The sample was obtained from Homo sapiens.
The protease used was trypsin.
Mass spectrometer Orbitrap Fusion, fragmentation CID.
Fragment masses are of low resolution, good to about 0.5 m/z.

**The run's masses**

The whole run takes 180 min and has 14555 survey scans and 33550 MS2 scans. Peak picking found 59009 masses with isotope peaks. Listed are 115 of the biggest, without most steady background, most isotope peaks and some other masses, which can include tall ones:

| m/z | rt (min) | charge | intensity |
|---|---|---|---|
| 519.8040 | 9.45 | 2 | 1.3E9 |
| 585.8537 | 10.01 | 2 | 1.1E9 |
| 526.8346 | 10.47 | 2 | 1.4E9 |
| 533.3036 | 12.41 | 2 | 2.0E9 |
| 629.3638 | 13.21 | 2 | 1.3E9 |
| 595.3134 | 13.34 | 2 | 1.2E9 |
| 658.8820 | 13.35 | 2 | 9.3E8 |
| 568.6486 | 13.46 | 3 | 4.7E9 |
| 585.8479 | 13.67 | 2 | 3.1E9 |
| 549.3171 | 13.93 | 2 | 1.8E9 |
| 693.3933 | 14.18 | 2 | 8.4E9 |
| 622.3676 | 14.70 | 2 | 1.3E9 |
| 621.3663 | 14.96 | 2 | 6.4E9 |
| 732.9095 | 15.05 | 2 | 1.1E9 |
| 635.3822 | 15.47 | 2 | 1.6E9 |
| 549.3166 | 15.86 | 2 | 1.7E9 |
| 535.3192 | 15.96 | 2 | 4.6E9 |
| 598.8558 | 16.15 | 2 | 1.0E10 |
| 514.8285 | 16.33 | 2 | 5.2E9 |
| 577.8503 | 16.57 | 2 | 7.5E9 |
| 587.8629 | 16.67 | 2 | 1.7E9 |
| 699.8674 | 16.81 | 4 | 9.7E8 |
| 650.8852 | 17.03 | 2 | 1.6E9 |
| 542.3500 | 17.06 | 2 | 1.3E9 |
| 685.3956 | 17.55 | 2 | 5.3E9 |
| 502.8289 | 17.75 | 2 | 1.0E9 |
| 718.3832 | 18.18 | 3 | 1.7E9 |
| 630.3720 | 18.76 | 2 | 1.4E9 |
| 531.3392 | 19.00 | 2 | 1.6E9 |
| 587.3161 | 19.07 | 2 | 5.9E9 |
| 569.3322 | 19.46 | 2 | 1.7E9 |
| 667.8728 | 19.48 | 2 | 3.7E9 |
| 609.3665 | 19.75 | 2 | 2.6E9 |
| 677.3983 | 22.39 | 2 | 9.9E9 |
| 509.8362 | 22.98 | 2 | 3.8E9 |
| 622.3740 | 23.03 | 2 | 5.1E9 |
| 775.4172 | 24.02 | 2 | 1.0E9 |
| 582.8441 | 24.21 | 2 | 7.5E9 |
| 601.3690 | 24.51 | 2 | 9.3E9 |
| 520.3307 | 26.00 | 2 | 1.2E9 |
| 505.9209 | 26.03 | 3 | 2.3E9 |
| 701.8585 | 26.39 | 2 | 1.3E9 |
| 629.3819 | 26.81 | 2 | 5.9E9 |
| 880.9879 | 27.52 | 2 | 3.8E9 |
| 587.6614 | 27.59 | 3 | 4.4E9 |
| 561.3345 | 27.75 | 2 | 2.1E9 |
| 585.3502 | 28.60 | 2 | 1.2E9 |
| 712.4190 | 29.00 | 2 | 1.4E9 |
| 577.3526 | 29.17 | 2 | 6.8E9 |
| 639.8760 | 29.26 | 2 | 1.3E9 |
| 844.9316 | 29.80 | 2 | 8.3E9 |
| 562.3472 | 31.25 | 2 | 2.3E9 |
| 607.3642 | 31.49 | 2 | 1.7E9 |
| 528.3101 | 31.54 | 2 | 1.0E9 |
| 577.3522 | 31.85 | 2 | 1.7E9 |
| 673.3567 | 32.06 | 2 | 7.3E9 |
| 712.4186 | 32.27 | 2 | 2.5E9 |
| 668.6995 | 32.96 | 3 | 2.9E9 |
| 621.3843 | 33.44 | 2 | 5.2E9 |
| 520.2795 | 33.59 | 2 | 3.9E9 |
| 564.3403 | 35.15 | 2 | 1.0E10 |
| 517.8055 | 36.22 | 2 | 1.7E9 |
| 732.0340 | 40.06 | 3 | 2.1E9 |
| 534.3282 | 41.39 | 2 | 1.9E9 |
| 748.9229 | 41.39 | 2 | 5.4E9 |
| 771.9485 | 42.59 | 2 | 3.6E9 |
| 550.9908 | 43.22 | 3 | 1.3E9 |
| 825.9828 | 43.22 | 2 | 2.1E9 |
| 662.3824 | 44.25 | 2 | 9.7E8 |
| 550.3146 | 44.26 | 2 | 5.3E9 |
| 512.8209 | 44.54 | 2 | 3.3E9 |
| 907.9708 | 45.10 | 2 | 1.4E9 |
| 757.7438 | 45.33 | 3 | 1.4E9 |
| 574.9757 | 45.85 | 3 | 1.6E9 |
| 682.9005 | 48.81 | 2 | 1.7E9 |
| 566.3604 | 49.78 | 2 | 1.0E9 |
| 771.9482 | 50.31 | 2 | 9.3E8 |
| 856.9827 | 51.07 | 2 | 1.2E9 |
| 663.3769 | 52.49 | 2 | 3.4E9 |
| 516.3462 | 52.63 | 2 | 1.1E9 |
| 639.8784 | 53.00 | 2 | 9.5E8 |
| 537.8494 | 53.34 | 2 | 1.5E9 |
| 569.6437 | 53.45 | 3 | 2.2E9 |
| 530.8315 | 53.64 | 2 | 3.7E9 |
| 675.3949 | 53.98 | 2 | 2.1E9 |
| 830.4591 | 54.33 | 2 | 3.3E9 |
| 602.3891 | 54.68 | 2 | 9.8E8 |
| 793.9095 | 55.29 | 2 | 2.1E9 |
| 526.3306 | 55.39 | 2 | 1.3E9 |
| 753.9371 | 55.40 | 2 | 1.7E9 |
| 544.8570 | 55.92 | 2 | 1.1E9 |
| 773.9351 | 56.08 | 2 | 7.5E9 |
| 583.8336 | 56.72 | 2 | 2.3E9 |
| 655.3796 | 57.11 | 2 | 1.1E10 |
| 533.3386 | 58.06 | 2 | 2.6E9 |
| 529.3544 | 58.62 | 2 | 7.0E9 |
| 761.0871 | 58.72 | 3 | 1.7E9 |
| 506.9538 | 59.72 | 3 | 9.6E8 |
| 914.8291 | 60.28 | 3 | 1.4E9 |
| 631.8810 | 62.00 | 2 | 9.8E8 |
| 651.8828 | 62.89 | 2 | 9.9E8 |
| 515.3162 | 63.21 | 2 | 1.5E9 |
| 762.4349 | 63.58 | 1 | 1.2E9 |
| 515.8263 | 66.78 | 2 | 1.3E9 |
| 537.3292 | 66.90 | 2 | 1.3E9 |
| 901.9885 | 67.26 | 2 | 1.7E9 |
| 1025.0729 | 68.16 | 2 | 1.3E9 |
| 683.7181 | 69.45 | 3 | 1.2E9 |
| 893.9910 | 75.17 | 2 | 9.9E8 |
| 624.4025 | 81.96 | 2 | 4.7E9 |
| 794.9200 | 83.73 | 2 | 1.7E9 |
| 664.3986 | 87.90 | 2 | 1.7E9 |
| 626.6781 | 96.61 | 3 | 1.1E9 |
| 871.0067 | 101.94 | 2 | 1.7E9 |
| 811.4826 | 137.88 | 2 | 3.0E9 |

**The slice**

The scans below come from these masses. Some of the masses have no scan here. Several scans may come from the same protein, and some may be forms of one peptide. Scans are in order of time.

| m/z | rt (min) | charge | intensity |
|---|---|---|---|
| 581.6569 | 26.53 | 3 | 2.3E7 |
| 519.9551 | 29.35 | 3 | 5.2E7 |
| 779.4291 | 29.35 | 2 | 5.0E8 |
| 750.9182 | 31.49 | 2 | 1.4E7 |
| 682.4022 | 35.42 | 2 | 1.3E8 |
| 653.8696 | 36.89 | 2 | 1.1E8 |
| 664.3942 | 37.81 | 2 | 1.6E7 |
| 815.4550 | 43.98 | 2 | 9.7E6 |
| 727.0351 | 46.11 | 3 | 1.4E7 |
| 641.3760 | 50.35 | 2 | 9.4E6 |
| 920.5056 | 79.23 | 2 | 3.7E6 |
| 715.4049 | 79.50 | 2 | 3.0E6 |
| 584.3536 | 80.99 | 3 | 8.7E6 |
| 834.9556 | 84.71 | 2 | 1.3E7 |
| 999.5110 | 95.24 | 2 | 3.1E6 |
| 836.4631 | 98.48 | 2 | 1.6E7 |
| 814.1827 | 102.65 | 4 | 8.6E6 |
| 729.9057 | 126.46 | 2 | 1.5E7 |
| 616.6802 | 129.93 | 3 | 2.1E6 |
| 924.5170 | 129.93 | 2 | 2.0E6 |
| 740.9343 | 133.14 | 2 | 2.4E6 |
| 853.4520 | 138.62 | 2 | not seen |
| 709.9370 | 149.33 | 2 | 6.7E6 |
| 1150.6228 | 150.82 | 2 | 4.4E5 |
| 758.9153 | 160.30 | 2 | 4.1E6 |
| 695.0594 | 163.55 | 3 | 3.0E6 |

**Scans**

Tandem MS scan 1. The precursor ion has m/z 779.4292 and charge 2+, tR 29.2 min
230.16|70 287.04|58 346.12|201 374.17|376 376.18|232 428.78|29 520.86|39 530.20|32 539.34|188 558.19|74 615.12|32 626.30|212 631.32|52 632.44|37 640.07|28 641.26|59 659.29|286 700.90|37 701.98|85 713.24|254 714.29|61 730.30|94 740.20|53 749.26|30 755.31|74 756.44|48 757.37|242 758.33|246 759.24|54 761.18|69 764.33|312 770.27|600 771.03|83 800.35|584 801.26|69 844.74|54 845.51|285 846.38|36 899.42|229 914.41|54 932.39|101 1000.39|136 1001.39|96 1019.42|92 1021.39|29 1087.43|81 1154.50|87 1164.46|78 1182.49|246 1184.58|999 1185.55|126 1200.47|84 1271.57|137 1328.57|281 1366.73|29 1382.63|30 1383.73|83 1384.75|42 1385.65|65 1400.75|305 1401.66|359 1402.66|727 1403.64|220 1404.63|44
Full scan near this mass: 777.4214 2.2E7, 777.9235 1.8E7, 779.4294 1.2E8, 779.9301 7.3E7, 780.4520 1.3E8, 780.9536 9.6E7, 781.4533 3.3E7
Fragment assignments: 376.18: y_1 +K[+229.1629], 539.34: y_2 +Y, 626.30: y_3 +S, 713.24: y_4 +S, 800.35: y_5 +S, 899.42: y_6 +V, 1000.39: y_7 +T, 1087.43: y_8 +S, 1184.58: y_9 +P, 1271.57: y_10 +S, 287.04: b_1 +[+229.1629]-G, 374.17: b_2 +S, 558.19: b_4 +PS, 659.29: b_5 +T, 758.33: b_6 +V, 845.51: b_7 +S, 932.39: b_8 +S, 1019.42: b_9 +S, 1182.49: b_10 +Y, 641.26: b_5-H2O, 740.20: b_6-H2O, 914.41: b_8-H2O, 1164.46: b_10-H2O, 346.12: a_2, 530.20: a_4, 631.32: a_5, 730.30: a_6, 1154.50: a_10, 770.27: precursor-H2O(2+), 714.29: y_4 iso1, 759.24: b_6 iso1, 801.26: y_5 iso1, 846.38: b_7 iso1, 1185.55: y_9 iso1
First choice: [+229.1629]-GSPSTVSSSYK[+229.1629], 99%

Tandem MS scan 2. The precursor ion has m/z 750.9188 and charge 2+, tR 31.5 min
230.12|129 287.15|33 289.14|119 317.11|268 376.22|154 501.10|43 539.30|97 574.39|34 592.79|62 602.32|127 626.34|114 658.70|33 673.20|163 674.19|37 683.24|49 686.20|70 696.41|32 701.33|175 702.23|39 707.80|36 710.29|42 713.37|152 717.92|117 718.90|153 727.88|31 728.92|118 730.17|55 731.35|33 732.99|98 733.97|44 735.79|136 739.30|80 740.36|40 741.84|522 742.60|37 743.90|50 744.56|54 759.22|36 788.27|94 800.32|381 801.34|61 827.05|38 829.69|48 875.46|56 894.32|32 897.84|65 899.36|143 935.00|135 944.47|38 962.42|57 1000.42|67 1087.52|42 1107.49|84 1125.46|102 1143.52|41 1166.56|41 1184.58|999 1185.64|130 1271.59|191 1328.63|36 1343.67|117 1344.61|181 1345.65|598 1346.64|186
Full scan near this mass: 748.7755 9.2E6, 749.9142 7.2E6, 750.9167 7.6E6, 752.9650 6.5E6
Against scan 1, the neutral mass is about 57.02 Da lighter. Shared peaks include scan 1's y_2, y_3, y_4, y_5, y_6, y_7, y_8 and y_9. Moved by the same mass: scan 1's b_2 to 317.11 (b_1 here), b_5 to 602.32 (b_4 here), b_6 to 701.33 (b_5 here), b_7 to 788.27 (b_6 here), b_8 to 875.46 (b_7 here).
Fragment assignments: 376.22: y_1 +K[+229.1629], 539.30: y_2 +Y, 626.34: y_3 +S, 713.37: y_4 +S, 800.32: y_5 +S, 899.36: y_6 +V, 1000.42: y_7 +T, 1087.52: y_8 +S, 1184.58: y_9 +P, 592.79: y_9(2+), 317.11: b_1 +[+229.1629]-S, 602.32: b_4 +PST, 701.33: b_5 +V, 788.27: b_6 +S, 875.46: b_7 +S, 962.42: b_8 +S, 1125.46: b_9 +Y, 696.41: y_4-NH3, 1166.56: y_9-H2O, 683.24: b_5-H2O, 944.47: b_8-H2O, 1107.49: b_9-H2O, 289.14: a_1, 574.39: a_4, 741.84: precursor-H2O(2+), 702.23: b_5 iso1, 801.34: y_5 iso1, 1185.64: y_9 iso1
First choice: [+229.1629]-SPSTVSSSYK[+229.1629], 99%

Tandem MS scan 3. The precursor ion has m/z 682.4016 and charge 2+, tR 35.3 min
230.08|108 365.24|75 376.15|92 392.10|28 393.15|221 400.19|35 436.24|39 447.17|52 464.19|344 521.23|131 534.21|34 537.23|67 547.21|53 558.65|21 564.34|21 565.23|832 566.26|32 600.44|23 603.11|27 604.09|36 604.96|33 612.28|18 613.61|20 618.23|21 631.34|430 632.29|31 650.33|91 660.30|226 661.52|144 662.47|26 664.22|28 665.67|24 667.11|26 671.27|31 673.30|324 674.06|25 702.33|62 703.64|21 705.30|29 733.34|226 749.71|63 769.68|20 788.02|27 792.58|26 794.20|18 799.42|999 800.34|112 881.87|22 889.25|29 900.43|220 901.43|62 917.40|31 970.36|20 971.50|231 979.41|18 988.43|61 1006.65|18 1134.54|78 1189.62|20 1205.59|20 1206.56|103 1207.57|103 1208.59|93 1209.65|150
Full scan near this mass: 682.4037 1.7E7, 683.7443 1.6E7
Fragment assignments: 376.15: y_1 +K[+229.1629], 534.21: y_3 +SA, 631.34: y_4 +P, 702.33: y_5 +A, 799.42: y_6 +P, 400.19: y_6(2+), 900.43: y_7 +T, 971.50: y_8 +A, 393.15: b_1 +[+229.1629]-Y, 464.19: b_2 +A, 565.23: b_3 +T, 733.34: b_5 +PA, 917.40: b_7 +PS, 988.43: b_8 +A, 547.21: b_3-H2O, 970.36: b_8-H2O, 365.24: a_1, 436.24: a_2, 537.23: a_3, 705.30: a_5, 673.30: precursor-H2O(2+), 566.26: b_3 iso1, 632.29: y_4 iso1, 800.34: y_6 iso1, 901.43: y_7 iso1
First choice: [+229.1629]-YATPAPSAK[+229.1629], 99%

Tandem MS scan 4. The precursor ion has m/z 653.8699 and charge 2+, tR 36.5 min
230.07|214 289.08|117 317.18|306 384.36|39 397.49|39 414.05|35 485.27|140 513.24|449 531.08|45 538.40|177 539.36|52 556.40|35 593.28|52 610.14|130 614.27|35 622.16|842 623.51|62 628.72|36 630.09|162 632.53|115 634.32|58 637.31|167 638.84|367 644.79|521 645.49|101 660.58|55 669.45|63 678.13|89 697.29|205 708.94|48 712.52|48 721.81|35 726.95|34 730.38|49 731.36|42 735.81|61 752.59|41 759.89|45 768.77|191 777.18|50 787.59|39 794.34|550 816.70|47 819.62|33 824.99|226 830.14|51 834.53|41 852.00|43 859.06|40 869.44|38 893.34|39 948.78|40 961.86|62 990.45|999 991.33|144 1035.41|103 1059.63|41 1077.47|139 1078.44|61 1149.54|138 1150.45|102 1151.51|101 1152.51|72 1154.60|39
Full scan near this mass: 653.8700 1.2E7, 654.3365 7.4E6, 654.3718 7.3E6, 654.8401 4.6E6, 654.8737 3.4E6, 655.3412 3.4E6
Fragment assignments: 794.34: y_8, 893.34: y_9 +V, 990.45: y_10 +P, 317.18: b_1 +[+229.1629]-S, 414.05: b_2 +P, 1035.41: b_9, 289.08: a_1, 485.27: a_3, 513.24: y_5 or b_3, 610.14: y_6 or b_4, 697.29: y_7 or b_5, 644.79: precursor-H2O(2+), 991.33: y_10 iso1
First choice: [+229.1629]-SPVPSPPGSPR, 99%

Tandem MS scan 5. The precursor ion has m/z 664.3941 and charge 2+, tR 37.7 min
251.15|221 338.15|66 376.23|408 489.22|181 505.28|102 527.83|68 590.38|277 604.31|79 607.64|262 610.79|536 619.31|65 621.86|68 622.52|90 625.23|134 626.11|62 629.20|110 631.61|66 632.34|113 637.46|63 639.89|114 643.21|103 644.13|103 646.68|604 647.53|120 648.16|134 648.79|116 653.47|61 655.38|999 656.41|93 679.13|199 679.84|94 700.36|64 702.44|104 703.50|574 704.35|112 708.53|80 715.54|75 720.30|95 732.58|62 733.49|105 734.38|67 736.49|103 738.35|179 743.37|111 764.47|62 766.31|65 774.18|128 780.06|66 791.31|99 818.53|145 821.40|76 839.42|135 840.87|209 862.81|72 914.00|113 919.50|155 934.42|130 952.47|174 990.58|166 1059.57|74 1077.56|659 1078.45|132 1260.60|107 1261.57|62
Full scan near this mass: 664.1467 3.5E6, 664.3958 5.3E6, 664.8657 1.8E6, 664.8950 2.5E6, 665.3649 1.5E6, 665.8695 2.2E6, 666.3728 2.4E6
Fragment assignments: 376.23: y_1 +K[+229.1629], 489.22: y_2 +L, 590.38: y_3 +T, 703.50: y_4 +L, 818.53: y_5 +D, 919.50: y_6 +T, 990.58: y_7 +A, 1077.56: y_8 +S, 251.15: b_2 +IH, 338.15: b_3 +S, 625.23: b_6 +ATD, 738.35: b_7 +L, 839.42: b_8 +T, 952.47: b_9 +L, 1059.57: y_8-H2O, 720.30: b_7-H2O, 821.40: b_8-H2O, 934.42: b_9-H2O, 655.38: precursor-H2O(2+), 626.11: b_6 iso1, 704.35: y_4 iso1, 1078.45: y_8 iso1
First choice: IHSATDLTLK[+229.1629], 99%

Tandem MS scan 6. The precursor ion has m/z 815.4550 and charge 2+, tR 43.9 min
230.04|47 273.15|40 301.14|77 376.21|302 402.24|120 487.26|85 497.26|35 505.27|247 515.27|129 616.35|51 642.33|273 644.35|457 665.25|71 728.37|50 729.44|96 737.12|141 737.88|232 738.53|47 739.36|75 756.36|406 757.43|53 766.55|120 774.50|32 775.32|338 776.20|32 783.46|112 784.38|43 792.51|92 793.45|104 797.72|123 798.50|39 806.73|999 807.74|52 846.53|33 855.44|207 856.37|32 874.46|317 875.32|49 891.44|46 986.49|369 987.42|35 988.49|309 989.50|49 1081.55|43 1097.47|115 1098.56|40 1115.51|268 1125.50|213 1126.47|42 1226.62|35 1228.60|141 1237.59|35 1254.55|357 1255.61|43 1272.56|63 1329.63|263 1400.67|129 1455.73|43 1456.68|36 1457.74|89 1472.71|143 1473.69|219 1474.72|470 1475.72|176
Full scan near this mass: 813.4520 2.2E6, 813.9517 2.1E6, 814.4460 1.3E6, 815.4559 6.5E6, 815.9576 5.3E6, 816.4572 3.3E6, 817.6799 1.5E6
Fragment assignments: 376.21: y_1 +K[+229.1629], 505.27: y_2 +E, 642.33: y_3 +H, 756.36: y_4 +N, 855.44: y_5 +V, 986.49: y_6 +M, 1115.51: y_7 +E, 1228.60: y_8 +L, 1329.63: y_9 +T, 665.25: y_9(2+), 301.14: b_1 +[+229.1629]-A, 402.24: b_2 +T, 515.27: b_3 +L, 644.35: b_4 +E, 775.32: b_5 +M, 874.46: b_6 +V, 988.49: b_7 +N, 1125.50: b_8 +H, 1254.55: b_9 +E, 739.36: y_4-NH3, 1097.47: y_7-H2O, 497.26: b_3-H2O, 1237.59: b_9-NH3, 273.15: a_1, 616.35: a_4, 846.53: a_6, 1226.62: a_9, 487.26: a_3 or y_2-H2O, 806.73: precursor-H2O(2+), 776.20: b_5 iso1, 875.32: b_6 iso1, 987.42: y_6 iso1, 989.50: b_7 iso1, 1126.47: b_8 iso1, 1255.61: b_9 iso1
First choice: [+229.1629]-ATLEMVNHEK[+229.1629], 99%

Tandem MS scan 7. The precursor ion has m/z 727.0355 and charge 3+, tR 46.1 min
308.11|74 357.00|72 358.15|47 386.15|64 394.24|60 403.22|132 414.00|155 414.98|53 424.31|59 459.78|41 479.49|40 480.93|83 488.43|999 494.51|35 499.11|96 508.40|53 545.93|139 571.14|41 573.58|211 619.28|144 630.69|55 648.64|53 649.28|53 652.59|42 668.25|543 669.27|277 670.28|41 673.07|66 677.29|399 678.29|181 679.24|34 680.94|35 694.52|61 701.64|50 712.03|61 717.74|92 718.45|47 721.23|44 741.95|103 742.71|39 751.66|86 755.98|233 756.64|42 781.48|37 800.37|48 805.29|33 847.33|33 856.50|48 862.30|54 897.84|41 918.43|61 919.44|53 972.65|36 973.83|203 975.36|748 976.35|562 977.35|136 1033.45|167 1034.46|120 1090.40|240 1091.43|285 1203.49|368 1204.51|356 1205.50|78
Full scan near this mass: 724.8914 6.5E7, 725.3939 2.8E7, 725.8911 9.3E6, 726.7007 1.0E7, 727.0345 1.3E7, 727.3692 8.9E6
Fragment assignments: -
First choice: not identified

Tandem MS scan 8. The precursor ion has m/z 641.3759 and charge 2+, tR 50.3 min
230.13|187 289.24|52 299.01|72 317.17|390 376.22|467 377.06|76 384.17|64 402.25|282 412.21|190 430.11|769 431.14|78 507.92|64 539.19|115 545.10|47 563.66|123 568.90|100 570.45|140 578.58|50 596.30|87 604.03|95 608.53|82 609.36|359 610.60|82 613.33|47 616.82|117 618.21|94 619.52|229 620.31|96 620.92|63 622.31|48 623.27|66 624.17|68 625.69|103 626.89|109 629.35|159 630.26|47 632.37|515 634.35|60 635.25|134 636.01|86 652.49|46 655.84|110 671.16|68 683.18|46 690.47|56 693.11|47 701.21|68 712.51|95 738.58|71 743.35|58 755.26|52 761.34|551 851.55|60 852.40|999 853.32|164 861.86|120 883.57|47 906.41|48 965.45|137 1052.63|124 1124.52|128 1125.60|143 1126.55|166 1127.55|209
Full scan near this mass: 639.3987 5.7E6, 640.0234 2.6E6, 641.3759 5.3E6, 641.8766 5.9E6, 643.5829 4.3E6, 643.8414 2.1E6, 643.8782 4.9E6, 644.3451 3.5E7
Fragment assignments: 376.22: y_1 +K[+229.1629], 539.19: y_2 +Y, 755.26: y_4 +DT, 852.40: y_5 +P, 965.45: y_6 +L, 317.17: b_1 +[+229.1629]-S, 430.11: b_2 +L, 743.35: b_5 +PDT, 906.41: b_6 +Y, 622.31: y_3-H2O, 623.27: y_3-NH3, 412.21: b_2-H2O, 289.24: a_1, 402.25: a_2, 632.37: precursor-H2O(2+), 377.06: y_1 iso1, 431.14: b_2 iso1, 853.32: y_5 iso1
First choice: [+229.1629]-SLPDTYK[+229.1629], 90%

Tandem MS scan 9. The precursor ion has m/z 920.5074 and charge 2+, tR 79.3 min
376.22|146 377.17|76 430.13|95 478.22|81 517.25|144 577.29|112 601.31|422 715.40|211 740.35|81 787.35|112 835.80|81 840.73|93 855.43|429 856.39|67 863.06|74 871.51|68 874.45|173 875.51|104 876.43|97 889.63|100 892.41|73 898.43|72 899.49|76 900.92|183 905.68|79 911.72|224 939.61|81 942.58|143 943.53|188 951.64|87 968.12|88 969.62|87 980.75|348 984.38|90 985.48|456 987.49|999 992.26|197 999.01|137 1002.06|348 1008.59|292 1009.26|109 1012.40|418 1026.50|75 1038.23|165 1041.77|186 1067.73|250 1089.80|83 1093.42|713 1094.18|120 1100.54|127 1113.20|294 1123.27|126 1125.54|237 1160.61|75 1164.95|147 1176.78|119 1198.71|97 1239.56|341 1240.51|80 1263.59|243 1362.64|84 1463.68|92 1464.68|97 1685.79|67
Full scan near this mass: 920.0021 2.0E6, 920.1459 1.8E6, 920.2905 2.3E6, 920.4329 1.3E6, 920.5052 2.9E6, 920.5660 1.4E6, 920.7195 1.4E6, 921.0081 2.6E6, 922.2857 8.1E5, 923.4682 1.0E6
Fragment assignments: 376.22: y_1 +K[+229.1629], 601.31: y_3 +PQ, 715.40: y_4 +N, 871.51: y_6 +GV, 985.48: y_7 +N, 1100.54: y_8 +D, 1263.59: y_9 +Y, 1362.64: y_10 +V, 1463.68: y_11 +T, 377.17: b_1 +[+229.1629]-F, 478.22: b_2 +T, 577.29: b_3 +V, 740.35: b_4 +Y, 855.43: b_5 +D, 1026.50: b_7 +NG, 1125.54: b_8 +V, 1239.56: b_9 +N, 1464.68: b_11 +PQ, 911.72: precursor-H2O(2+), 856.39: b_5 iso1, 1240.51: b_9 iso1
First choice: [+229.1629]-FTVYDNGVNPQK[+229.1629], 99%

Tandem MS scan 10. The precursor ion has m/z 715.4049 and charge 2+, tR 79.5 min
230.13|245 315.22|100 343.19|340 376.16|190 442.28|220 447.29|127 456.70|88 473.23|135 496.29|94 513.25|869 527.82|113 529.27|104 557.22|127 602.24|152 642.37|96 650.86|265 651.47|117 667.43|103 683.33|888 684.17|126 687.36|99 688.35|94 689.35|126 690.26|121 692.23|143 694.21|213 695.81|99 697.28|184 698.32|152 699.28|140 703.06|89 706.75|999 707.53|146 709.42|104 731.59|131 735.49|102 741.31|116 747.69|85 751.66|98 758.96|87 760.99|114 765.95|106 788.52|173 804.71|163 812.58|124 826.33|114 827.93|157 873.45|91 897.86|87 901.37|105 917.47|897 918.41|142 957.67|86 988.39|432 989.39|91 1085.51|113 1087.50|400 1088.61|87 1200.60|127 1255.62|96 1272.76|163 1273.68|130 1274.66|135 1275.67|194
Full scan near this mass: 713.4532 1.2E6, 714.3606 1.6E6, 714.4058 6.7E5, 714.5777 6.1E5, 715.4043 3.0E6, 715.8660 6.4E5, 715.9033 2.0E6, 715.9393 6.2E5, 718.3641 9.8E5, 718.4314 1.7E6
Fragment assignments: 513.25: y_5, 642.37: y_6 +E, 741.31: y_7 +V, 901.37: y_8 +C[+57.0215], 988.39: y_9 +S, 1087.50: y_10 +V, 343.19: b_1 +[+229.1629]-L, 442.28: b_2 +V, 529.27: b_3 +S, 689.35: b_4 +C[+57.0215], 788.52: b_5 +V, 917.47: b_6 +E, 1085.51: b_8 +PA, 1255.62: b_10 +GL, 315.22: a_1, 706.75: precursor-H2O(2+), 918.41: b_6 iso1, 989.39: y_9 iso1, 1088.61: y_10 iso1
First choice: [+229.1629]-LVSC[+57.0215]VEPAGLR, 99%

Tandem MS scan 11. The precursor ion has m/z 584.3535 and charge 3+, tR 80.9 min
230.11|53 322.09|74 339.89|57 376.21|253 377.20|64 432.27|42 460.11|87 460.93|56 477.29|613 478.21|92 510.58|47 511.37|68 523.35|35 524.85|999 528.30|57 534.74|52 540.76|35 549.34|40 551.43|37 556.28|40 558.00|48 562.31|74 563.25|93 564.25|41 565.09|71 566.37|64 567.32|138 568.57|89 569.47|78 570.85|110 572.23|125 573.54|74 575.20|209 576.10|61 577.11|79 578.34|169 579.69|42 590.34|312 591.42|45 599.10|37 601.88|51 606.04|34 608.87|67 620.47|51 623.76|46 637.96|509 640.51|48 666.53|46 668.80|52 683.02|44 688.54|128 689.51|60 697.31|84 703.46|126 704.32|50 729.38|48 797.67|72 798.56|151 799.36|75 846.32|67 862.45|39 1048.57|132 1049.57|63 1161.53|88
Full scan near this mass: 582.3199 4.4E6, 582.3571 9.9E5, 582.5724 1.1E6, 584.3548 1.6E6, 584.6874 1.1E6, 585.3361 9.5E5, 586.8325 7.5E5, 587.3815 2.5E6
Fragment assignments: 376.21: y_1 +K[+229.1629], 477.29: y_2 +T, 590.34: y_3 +I, 703.46: y_4 +I, 601.88: y_9(2+), 549.34: b_2 +[+229.1629]-RY, 862.45: b_5 +EAL, 1048.57: b_7 +GE, 524.85: b_7(2+), 1161.53: b_8 +I, 637.96: b_9(2+) +I, 688.54: b_10(2+) +T, 572.23: b_8-H2O(2+), 578.34: precursor-H2O(3+), 377.20: y_1 iso1, 478.21: y_2 iso1, 591.42: y_3 iso1, 704.32: y_4 iso1, 1049.57: b_7 iso1
First choice: [+229.1629]-RYEALGEIITK[+229.1629], 99%

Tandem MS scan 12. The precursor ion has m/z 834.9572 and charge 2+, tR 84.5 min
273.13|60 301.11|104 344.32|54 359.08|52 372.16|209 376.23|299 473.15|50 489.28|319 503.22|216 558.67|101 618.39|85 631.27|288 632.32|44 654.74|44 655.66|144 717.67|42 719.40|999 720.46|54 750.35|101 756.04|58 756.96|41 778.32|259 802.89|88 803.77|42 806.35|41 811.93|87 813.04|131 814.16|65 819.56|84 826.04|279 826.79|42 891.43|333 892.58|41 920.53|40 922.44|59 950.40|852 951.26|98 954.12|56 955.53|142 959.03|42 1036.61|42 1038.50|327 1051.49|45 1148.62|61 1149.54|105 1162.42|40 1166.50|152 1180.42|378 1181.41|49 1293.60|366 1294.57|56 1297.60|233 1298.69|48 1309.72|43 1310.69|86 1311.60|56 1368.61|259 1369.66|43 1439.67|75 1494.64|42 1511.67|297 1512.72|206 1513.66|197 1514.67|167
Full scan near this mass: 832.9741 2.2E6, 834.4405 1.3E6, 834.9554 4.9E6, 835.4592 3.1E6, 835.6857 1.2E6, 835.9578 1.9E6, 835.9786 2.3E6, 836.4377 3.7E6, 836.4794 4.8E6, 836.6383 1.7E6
Fragment assignments: 376.23: y_1 +K[+229.1629], 489.28: y_2 +I, 618.39: y_3 +E, 719.40: y_4 +T, 891.43: y_6 +GD, 1038.50: y_7 +F, 1166.50: y_8 +Q, 1297.60: y_9 +M, 1368.61: y_10 +A, 301.11: b_1 +[+229.1629]-A, 372.16: b_2 +A, 503.22: b_3 +M, 631.27: b_4 +Q, 778.32: b_5 +F, 950.40: b_7 +GD, 1051.49: b_8 +T, 1180.42: b_9 +E, 1293.60: b_10 +I, 1148.62: y_8-H2O, 1149.54: y_8-NH3, 1162.42: b_9-H2O, 273.13: a_1, 344.32: a_2, 750.35: a_5, 922.44: a_7, 826.04: precursor-H2O(2+), 632.32: b_4 iso1, 720.46: y_4 iso1, 892.58: y_6 iso1, 951.26: b_7 iso1, 1181.41: b_9 iso1, 1294.57: b_10 iso1, 1298.69: y_9 iso1, 1369.66: y_10 iso1
First choice: [+229.1629]-AAMQFGDTEIK[+229.1629], 99%

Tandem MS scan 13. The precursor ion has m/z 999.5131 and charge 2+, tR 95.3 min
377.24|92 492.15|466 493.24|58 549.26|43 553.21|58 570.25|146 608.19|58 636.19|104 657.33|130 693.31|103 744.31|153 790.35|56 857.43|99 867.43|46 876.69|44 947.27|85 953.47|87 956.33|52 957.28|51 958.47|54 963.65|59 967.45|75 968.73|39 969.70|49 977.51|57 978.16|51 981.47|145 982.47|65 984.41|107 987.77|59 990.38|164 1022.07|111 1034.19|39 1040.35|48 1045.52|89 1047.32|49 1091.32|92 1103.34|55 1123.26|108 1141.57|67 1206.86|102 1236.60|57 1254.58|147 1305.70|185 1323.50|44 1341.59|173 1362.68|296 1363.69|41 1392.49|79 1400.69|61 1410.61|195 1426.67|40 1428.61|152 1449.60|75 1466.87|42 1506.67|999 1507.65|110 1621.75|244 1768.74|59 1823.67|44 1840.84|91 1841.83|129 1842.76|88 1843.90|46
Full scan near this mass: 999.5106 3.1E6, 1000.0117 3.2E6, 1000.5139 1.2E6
Fragment assignments: 570.25: y_5, 657.33: y_6 +S, 744.31: y_7 +S, 857.43: y_8 +L, 958.47: y_9 +T, 1045.52: y_10 +S, 1305.70: y_12 +PY, 1362.68: y_13 +G, 1449.60: y_14 +S, 1506.67: y_15 +G, 1621.75: y_16 +D, 377.24: b_1 +[+229.1629]-F, 492.15: b_2 +D, 549.26: b_3 +G, 636.19: b_4 +S, 693.31: b_5 +G, 790.35: b_6 +P, 953.47: b_7 +Y, 1040.35: b_8 +S, 1141.57: b_9 +T, 1254.58: b_10 +L, 1341.59: b_11 +S, 1428.61: b_12 +S, 553.21: y_5-NH3, 1236.60: b_10-H2O, 1323.50: b_11-H2O, 1410.61: b_12-H2O, 608.19: a_4, 1400.69: a_12, 990.38: precursor-H2O(2+), 493.24: b_2 iso1, 1363.69: y_13 iso1
First choice: [+229.1629]-FDGSGPYSTLSSPQLGR, 99%

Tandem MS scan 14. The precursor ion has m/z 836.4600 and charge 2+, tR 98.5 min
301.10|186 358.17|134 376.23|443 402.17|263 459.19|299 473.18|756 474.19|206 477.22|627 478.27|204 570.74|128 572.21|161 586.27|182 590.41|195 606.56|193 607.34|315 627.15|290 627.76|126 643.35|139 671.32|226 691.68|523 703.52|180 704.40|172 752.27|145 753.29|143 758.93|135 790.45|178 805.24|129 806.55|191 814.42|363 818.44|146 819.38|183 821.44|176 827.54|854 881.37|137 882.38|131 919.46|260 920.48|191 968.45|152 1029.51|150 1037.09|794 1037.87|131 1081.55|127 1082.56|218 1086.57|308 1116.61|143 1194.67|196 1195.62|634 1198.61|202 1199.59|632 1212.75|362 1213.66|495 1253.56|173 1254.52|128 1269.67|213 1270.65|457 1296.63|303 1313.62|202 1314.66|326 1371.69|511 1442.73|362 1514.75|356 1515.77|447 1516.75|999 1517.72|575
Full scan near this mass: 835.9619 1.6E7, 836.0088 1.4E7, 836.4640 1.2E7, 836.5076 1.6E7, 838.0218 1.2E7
Fragment assignments: 376.23: y_1 +K[+229.1629], 477.22: y_2 +T, 590.41: y_3 +L, 881.37: b_5, 968.45: b_6 +S, 1082.56: b_7 +N, 1195.62: b_8 +L, 1296.63: b_9 +T, 358.17: y_1-H2O, 459.19: y_2-H2O, 827.54: precursor-H2O(2+), 478.27: y_2 iso1
First choice: [+229.1629]-DFNQFSNLTK[+229.1629], 90%; else [+229.1629]-QDLGFFQETK[+229.1629] with an M+1 precursor, 5%
The evidence is split between these peptides.

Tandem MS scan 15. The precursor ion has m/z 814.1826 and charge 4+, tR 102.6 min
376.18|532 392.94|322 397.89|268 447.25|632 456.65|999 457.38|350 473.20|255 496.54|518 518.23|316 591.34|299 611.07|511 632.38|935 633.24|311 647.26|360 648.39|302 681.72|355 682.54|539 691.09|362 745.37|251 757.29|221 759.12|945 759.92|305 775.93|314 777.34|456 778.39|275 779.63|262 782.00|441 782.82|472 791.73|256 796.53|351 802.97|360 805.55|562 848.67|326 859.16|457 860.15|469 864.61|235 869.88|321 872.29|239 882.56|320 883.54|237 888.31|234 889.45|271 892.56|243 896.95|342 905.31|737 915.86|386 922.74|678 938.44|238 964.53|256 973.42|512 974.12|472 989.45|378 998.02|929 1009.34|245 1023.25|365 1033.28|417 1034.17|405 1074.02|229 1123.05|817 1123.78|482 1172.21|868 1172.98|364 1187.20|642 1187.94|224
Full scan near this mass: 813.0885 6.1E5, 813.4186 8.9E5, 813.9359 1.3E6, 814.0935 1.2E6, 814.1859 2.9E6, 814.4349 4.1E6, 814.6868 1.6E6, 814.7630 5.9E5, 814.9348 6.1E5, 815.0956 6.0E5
Fragment assignments: 376.18: y_1 +K[+229.1629], 647.26: y_4 +GTL, 859.16: y_13(2+), 915.86: y_14(2+) +L, 973.42: y_15(2+) +D, 888.31: y_23(3+), 591.34: b_3 +[+229.1629]-YVV, 777.34: b_5 +AD, 1123.05: b_19(2+), 864.61: y_22(3+) or y_6-NH3, 964.53: y_15-NH3(2+) or y_15-H2O(2+), 778.39: b_5 iso1
First choice: [+229.1629]-YVVADC[+57.0215]GGGTVDLTVHQLEQPHGTLK[+229.1629] with an M+1 precursor, 40%; else [+229.1629]-YVVADC[+57.0215]GGGTVDLTVHQ[+0.9840]LEQPHGTLK[+229.1629], 35%
The extra dalton could be deamidation or an isotope peak.

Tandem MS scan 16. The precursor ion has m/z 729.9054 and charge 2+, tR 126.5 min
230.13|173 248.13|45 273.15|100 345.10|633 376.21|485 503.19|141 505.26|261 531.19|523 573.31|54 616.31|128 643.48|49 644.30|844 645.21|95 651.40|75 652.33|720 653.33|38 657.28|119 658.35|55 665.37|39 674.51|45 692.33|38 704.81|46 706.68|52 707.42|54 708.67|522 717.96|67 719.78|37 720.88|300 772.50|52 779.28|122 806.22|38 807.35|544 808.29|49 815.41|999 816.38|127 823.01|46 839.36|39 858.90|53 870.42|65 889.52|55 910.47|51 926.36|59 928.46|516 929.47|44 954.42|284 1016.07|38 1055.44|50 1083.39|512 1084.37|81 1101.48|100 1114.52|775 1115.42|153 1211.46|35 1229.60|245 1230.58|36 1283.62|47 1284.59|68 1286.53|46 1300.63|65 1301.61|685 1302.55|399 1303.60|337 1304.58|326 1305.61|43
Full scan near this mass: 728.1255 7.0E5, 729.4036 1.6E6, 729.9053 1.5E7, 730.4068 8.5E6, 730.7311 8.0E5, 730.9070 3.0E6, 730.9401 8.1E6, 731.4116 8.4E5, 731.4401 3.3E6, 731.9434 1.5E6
Fragment assignments: 376.21: y_1 +K[+229.1629], 505.26: y_2 +E, 652.33: y_3 +F, 815.41: y_4 +Y, 928.46: y_5 +L, 1114.52: y_6 +W, 345.10: b_1 +[+229.1629]-D, 531.19: b_2 +W, 644.30: b_3 +L, 807.35: b_4 +Y, 954.42: b_5 +F, 1083.39: b_6 +E, 910.47: y_5-H2O, 503.19: a_2, 616.31: a_3, 779.28: a_4, 1055.44: a_6, 720.88: precursor-H2O(2+), 645.21: b_3 iso1, 653.33: y_3 iso1, 808.29: b_4 iso1, 816.38: y_4 iso1, 929.47: y_5 iso1, 1084.37: b_6 iso1, 1115.42: y_6 iso1
First choice: [+229.1629]-DWLYFEK[+229.1629], 99%

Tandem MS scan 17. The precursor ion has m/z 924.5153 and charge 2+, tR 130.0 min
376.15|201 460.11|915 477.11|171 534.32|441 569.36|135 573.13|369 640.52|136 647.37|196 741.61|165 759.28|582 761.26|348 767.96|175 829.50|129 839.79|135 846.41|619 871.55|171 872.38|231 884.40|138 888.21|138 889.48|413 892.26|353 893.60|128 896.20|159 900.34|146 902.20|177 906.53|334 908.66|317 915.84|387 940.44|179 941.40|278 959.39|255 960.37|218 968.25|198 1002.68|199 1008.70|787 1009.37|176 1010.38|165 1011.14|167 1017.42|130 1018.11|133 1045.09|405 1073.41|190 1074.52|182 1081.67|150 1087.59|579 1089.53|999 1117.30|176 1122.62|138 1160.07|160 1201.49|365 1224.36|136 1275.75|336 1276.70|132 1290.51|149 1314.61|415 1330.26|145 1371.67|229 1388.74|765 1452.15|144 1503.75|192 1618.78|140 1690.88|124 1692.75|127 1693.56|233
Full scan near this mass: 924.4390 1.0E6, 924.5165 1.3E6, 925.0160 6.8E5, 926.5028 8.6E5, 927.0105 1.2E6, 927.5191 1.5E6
Fragment assignments: 376.15: y_1 +K[+229.1629], 477.11: y_2 +T, 534.32: y_3 +G, 647.37: y_4 +L, 761.26: y_5 +N, 889.48: y_6 +Q, 1002.68: y_7 +I, 1089.53: y_8 +S, 1275.75: y_9 +W, 1388.74: y_10 +L, 1503.75: y_11 +D, 460.11: b_2 +[+229.1629]-DD, 573.13: b_3 +L, 759.28: b_4 +W, 846.41: b_5 +S, 959.39: b_6 +I, 1087.59: b_7 +Q, 1201.49: b_8 +N, 1314.61: b_9 +L, 1371.67: b_10 +G, 872.38: y_6-NH3, 941.40: b_6-H2O, 915.84: precursor-H2O(2+), 1276.70: y_9 iso1
First choice: [+229.1629]-DDLWSIQNLGTK[+229.1629], 99%

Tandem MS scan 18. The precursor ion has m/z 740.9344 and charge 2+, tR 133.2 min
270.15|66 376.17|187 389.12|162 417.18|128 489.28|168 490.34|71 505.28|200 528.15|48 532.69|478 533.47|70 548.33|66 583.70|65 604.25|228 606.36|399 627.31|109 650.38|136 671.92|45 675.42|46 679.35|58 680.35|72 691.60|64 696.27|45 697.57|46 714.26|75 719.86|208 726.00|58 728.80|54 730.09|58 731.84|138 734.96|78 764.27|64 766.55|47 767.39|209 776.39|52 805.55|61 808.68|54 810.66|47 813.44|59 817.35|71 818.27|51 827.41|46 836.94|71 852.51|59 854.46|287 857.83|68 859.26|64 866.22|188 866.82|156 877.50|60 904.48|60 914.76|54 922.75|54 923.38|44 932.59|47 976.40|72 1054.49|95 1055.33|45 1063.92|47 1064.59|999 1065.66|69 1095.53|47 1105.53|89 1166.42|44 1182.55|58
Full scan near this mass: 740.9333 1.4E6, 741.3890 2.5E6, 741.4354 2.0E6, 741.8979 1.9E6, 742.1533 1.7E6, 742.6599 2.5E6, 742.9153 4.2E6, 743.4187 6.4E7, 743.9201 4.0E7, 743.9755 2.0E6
Fragment assignments: 376.17: y_1 +K[+229.1629], 489.28: y_2 +L, 604.25: y_3 +D, 767.39: y_4 +Y, 854.46: y_5 +S, 627.31: b_3 +[+229.1629]-FLH, 714.26: b_4 +S, 877.50: b_5 +Y, 1105.53: b_7 +DL, 696.27: b_4-H2O, 731.84: precursor-H2O(2+)
First choice: [+229.1629]-FLHSYDLK[+229.1629], 98%

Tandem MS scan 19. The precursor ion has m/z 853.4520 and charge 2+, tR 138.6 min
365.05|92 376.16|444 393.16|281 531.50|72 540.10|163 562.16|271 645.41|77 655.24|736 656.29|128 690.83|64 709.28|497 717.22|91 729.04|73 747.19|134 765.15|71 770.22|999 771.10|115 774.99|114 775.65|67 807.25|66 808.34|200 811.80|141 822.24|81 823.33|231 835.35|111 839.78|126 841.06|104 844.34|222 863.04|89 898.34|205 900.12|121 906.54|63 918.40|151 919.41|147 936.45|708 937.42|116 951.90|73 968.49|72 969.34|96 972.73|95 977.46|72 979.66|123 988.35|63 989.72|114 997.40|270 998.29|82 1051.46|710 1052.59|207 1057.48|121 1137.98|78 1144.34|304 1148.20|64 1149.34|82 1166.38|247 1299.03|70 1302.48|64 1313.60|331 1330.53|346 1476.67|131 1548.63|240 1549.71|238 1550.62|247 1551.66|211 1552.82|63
Fragment assignments: 376.16: y_1 +K[+229.1629], 562.16: y_2 +W, 709.28: y_3 +F, 808.34: y_4 +V, 936.45: y_5 +Q, 1051.46: y_6 +D, 1166.38: y_7 +D, 1313.60: y_8 +F, 393.16: b_1 +[+229.1629]-Y, 540.10: b_2 +F, 655.24: b_3 +D, 770.22: b_4 +D, 898.34: b_5 +Q, 997.40: b_6 +V, 1144.34: b_7 +F, 1330.53: b_8 +W, 918.40: y_5-H2O, 365.05: a_1, 969.34: a_6, 1302.48: a_8, 844.34: precursor-H2O(2+), 656.29: b_3 iso1, 771.10: b_4 iso1, 937.42: y_5 iso1, 998.29: b_6 iso1, 1052.59: y_6 iso1
First choice: [+229.1629]-YFDDQVFWK[+229.1629], 99%

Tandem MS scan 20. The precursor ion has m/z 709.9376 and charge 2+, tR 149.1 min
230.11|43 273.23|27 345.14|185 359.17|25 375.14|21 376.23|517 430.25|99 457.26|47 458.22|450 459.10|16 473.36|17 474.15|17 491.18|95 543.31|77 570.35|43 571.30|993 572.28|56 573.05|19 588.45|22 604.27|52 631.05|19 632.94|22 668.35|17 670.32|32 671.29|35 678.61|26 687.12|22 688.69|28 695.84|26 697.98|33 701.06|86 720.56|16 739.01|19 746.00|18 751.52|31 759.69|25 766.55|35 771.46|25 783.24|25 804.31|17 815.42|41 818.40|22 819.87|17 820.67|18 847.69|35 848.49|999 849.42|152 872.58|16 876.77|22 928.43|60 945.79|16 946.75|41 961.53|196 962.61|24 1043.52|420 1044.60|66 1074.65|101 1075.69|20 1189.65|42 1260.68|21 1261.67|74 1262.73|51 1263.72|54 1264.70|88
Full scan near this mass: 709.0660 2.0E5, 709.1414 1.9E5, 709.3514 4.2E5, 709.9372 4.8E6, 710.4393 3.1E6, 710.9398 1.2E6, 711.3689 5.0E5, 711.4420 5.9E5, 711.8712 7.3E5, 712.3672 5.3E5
Fragment assignments: 376.23: y_1 +K[+229.1629], 491.18: y_2 +D, 604.27: y_3 +I, 751.52: y_4 +F, 848.49: y_5 +P, 961.53: y_6 +I, 1074.65: y_7 +I, 345.14: b_1 +[+229.1629]-D, 458.22: b_2 +I, 571.30: b_3 +I, 668.35: b_4 +P, 815.42: b_5 +F, 928.43: b_6 +I, 1043.52: b_7 +D, 359.17: y_1-NH3, 430.25: a_2, 543.31: a_3, 701.06: precursor-H2O(2+), 459.10: b_2 iso1, 572.28: b_3 iso1, 849.42: y_5 iso1, 962.61: y_6 iso1, 1044.60: b_7 iso1, 1075.69: y_7 iso1
First choice: [+229.1629]-DIIPFIDK[+229.1629], 99%

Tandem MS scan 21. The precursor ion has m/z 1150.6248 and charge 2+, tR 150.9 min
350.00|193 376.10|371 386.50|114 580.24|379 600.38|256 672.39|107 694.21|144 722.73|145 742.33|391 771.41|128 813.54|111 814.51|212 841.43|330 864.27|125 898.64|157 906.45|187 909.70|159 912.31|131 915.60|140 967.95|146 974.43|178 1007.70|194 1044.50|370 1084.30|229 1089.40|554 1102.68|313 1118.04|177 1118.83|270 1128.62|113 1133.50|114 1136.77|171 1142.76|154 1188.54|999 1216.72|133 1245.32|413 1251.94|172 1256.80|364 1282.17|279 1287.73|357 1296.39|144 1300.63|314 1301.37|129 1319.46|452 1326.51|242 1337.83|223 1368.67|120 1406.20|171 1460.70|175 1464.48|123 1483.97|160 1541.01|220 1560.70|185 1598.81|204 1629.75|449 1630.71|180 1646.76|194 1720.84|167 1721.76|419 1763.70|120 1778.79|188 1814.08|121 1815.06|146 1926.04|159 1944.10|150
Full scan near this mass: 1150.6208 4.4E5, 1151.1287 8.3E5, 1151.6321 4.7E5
Fragment assignments: 376.10: y_1 +K[+229.1629], 580.24: y_3 +GF, 906.45: y_6 +NVL, 1007.70: y_7 +T, 1629.75: y_12, 600.38: b_3 +[+229.1629]-QEL, 742.33: b_5 +AA, 841.43: b_6 +V, 1720.84: b_13, 1630.71: y_12 iso1
First choice: [+229.1629]-QELAAVC[+57.0215]YETNVLGFK[+229.1629], 99%

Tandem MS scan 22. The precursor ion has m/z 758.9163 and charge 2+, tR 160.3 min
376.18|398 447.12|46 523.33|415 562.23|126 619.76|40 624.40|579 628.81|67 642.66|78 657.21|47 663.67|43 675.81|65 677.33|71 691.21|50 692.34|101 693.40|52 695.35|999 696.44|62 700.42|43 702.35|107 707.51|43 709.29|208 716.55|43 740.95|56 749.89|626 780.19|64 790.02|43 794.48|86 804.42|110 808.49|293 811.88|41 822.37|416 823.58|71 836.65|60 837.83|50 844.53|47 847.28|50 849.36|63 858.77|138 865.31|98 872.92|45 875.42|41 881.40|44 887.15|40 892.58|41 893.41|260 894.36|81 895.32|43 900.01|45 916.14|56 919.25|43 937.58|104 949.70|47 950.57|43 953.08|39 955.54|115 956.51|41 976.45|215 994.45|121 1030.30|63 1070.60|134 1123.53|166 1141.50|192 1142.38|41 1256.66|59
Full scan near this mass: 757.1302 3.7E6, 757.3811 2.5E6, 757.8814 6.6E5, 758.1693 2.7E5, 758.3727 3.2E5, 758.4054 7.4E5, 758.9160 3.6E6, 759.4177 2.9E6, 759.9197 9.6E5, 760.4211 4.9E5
Fragment assignments: 376.18: y_1 +K[+229.1629], 523.33: y_2 +F, 624.40: y_3 +T, 695.35: y_4 +A, 808.49: y_5 +I, 955.54: y_6 +F, 1070.60: y_7 +D, 1256.66: y_9 +GE, 628.81: y_9(2+), 702.35: y_10(2+) +F, 447.12: b_4, 562.23: b_5 +D, 709.29: b_6 +F, 822.37: b_7 +I, 893.41: b_8 +A, 994.45: b_9 +T, 1141.50: b_10 +F, 677.33: y_4-H2O, 937.58: y_6-H2O, 691.21: b_6-H2O, 804.42: b_7-H2O, 875.42: b_8-H2O, 976.45: b_9-H2O, 1123.53: b_10-H2O, 749.89: precursor-H2O(2+), 696.44: y_4 iso1, 894.36: b_8 iso1, 956.51: y_6 iso1, 1142.38: b_10 iso1
First choice: IFGEDFIATFK[+229.1629], 99%

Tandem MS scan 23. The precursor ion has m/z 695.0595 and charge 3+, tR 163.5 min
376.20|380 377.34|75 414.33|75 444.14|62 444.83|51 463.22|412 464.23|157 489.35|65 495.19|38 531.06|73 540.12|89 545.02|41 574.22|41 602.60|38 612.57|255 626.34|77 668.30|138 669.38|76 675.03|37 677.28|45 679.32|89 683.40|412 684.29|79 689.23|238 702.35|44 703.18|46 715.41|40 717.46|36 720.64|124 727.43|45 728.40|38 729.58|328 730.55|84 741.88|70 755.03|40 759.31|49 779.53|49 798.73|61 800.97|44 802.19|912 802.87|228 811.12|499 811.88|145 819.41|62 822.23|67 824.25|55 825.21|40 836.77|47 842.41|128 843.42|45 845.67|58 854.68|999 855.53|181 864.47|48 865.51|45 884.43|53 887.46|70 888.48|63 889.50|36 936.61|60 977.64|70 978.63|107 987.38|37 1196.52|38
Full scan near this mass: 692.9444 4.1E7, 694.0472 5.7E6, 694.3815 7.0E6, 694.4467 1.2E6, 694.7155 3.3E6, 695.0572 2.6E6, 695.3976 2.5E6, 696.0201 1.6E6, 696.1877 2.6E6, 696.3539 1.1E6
Fragment assignments: 376.20: y_1 +K[+229.1629], 463.22: y_2 +S, 626.34: y_3 +Y, 727.43: y_4 +T, 842.41: y_5 +D, 668.30: b_4, 864.47: b_6 +PV, 977.64: b_7 +I, 489.35: b_7(2+), 540.12: b_8(2+) +T, 679.32: b_10(2+) +YD, 729.58: b_11(2+) +T, 811.12: b_12(2+) +Y, 854.68: b_13(2+) +S, 612.57: b_9-H2O(2+), 802.19: b_12-H2O(2+), 689.23: precursor-H2O(3+), 377.34: y_1 iso1, 464.23: y_2 iso1, 669.38: b_4 iso1, 843.42: y_5 iso1
First choice: [+229.1629]-DLPIPVITYDTYSK[+229.1629], 99%

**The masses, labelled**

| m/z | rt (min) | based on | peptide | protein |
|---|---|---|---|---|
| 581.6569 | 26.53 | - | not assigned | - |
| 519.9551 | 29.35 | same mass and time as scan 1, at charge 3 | [+229.1629]-GSPSTVSSSYK[+229.1629] | NEFM |
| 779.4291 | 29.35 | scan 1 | [+229.1629]-GSPSTVSSSYK[+229.1629] | NEFM |
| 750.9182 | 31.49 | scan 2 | [+229.1629]-SPSTVSSSYK[+229.1629] | NEFM |
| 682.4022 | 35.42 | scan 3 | [+229.1629]-YATPAPSAK[+229.1629] | CRMP1 |
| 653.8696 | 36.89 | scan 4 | [+229.1629]-SPVPSPPGSPR | HSPA12B |
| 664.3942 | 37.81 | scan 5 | IHSATDLTLK[+229.1629] | HSPA12B |
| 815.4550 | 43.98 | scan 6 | [+229.1629]-ATLEMVNHEK[+229.1629] | NEFM |
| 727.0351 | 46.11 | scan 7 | not assigned | - |
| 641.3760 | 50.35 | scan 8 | [+229.1629]-SLPDTYK[+229.1629] | ASH2L |
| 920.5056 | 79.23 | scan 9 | [+229.1629]-FTVYDNGVNPQK[+229.1629] | TUB |
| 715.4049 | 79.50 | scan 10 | [+229.1629]-LVSC[+57.0215]VEPAGLR | PPP6R2 |
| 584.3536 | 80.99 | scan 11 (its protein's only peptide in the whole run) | [+229.1629]-RYEALGEIITK[+229.1629] | ARB2A (rests on one peptide) |
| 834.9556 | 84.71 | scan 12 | [+229.1629]-AAMQFGDTEIK[+229.1629] | HSPA12B |
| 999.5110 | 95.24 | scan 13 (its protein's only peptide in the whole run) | [+229.1629]-FDGSGPYSTLSSPQLGR | DNASE1L1 (rests on one peptide) |
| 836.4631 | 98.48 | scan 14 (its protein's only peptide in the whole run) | [+229.1629]-DFNQFSNLTK[+229.1629] | ZNF680 (rests on one peptide) |
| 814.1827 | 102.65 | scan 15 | [+229.1629]-YVVADC[+57.0215]GGGTVDLTVHQLEQPHGTLK[+229.1629] with an M+1 precursor (only a guess) | HSPA12B, if the peptide is right |
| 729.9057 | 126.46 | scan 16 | [+229.1629]-DWLYFEK[+229.1629] | HSPA12B |
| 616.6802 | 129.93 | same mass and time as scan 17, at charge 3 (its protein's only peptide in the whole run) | [+229.1629]-DDLWSIQNLGTK[+229.1629] | ITGB3 (rests on one peptide) |
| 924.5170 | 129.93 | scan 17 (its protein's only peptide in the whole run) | [+229.1629]-DDLWSIQNLGTK[+229.1629] | ITGB3 (rests on one peptide) |
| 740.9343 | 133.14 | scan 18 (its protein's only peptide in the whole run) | [+229.1629]-FLHSYDLK[+229.1629] | ZBTB7B (rests on one peptide) |
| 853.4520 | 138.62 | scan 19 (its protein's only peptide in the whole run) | [+229.1629]-YFDDQVFWK[+229.1629] | RHD (or a close relative) (rests on one peptide) |
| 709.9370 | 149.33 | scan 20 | [+229.1629]-DIIPFIDK[+229.1629] | ASH2L |
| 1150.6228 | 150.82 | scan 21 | [+229.1629]-QELAAVC[+57.0215]YETNVLGFK[+229.1629] | TUB |
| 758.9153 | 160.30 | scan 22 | IFGEDFIATFK[+229.1629] | HSPA12B |
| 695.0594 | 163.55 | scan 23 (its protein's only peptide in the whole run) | [+229.1629]-DLPIPVITYDTYSK[+229.1629] | CHN2 (rests on one peptide) |

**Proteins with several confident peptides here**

- Scans 1, 2 and 6: 3 peptides of Neurofilament medium polypeptide (NEFM, P07197). These scans cover residues 43-53 and 159-168 of its 916 residues.
- Scans 4, 5, 12, 16 and 22: 5 peptides of Heat shock 70 kDa protein 12B (HSPA12B, Q96MM6). These scans cover residues 21-31, 136-142, 147-156, 367-377 and 655-665 of its 686 residues. Scan 15 may belong here too.
- Scans 8 and 20: 2 peptides of Set1/Ash2 histone methyltransferase complex subunit ASH2 (ASH2L, Q9UBL3). These scans cover residues 196-203 and 501-507 of its 628 residues.
- Scans 9 and 21: 2 peptides of Tubby protein homolog (TUB, P50607). These scans cover residues 341-352 and 365-380 of its 506 residues.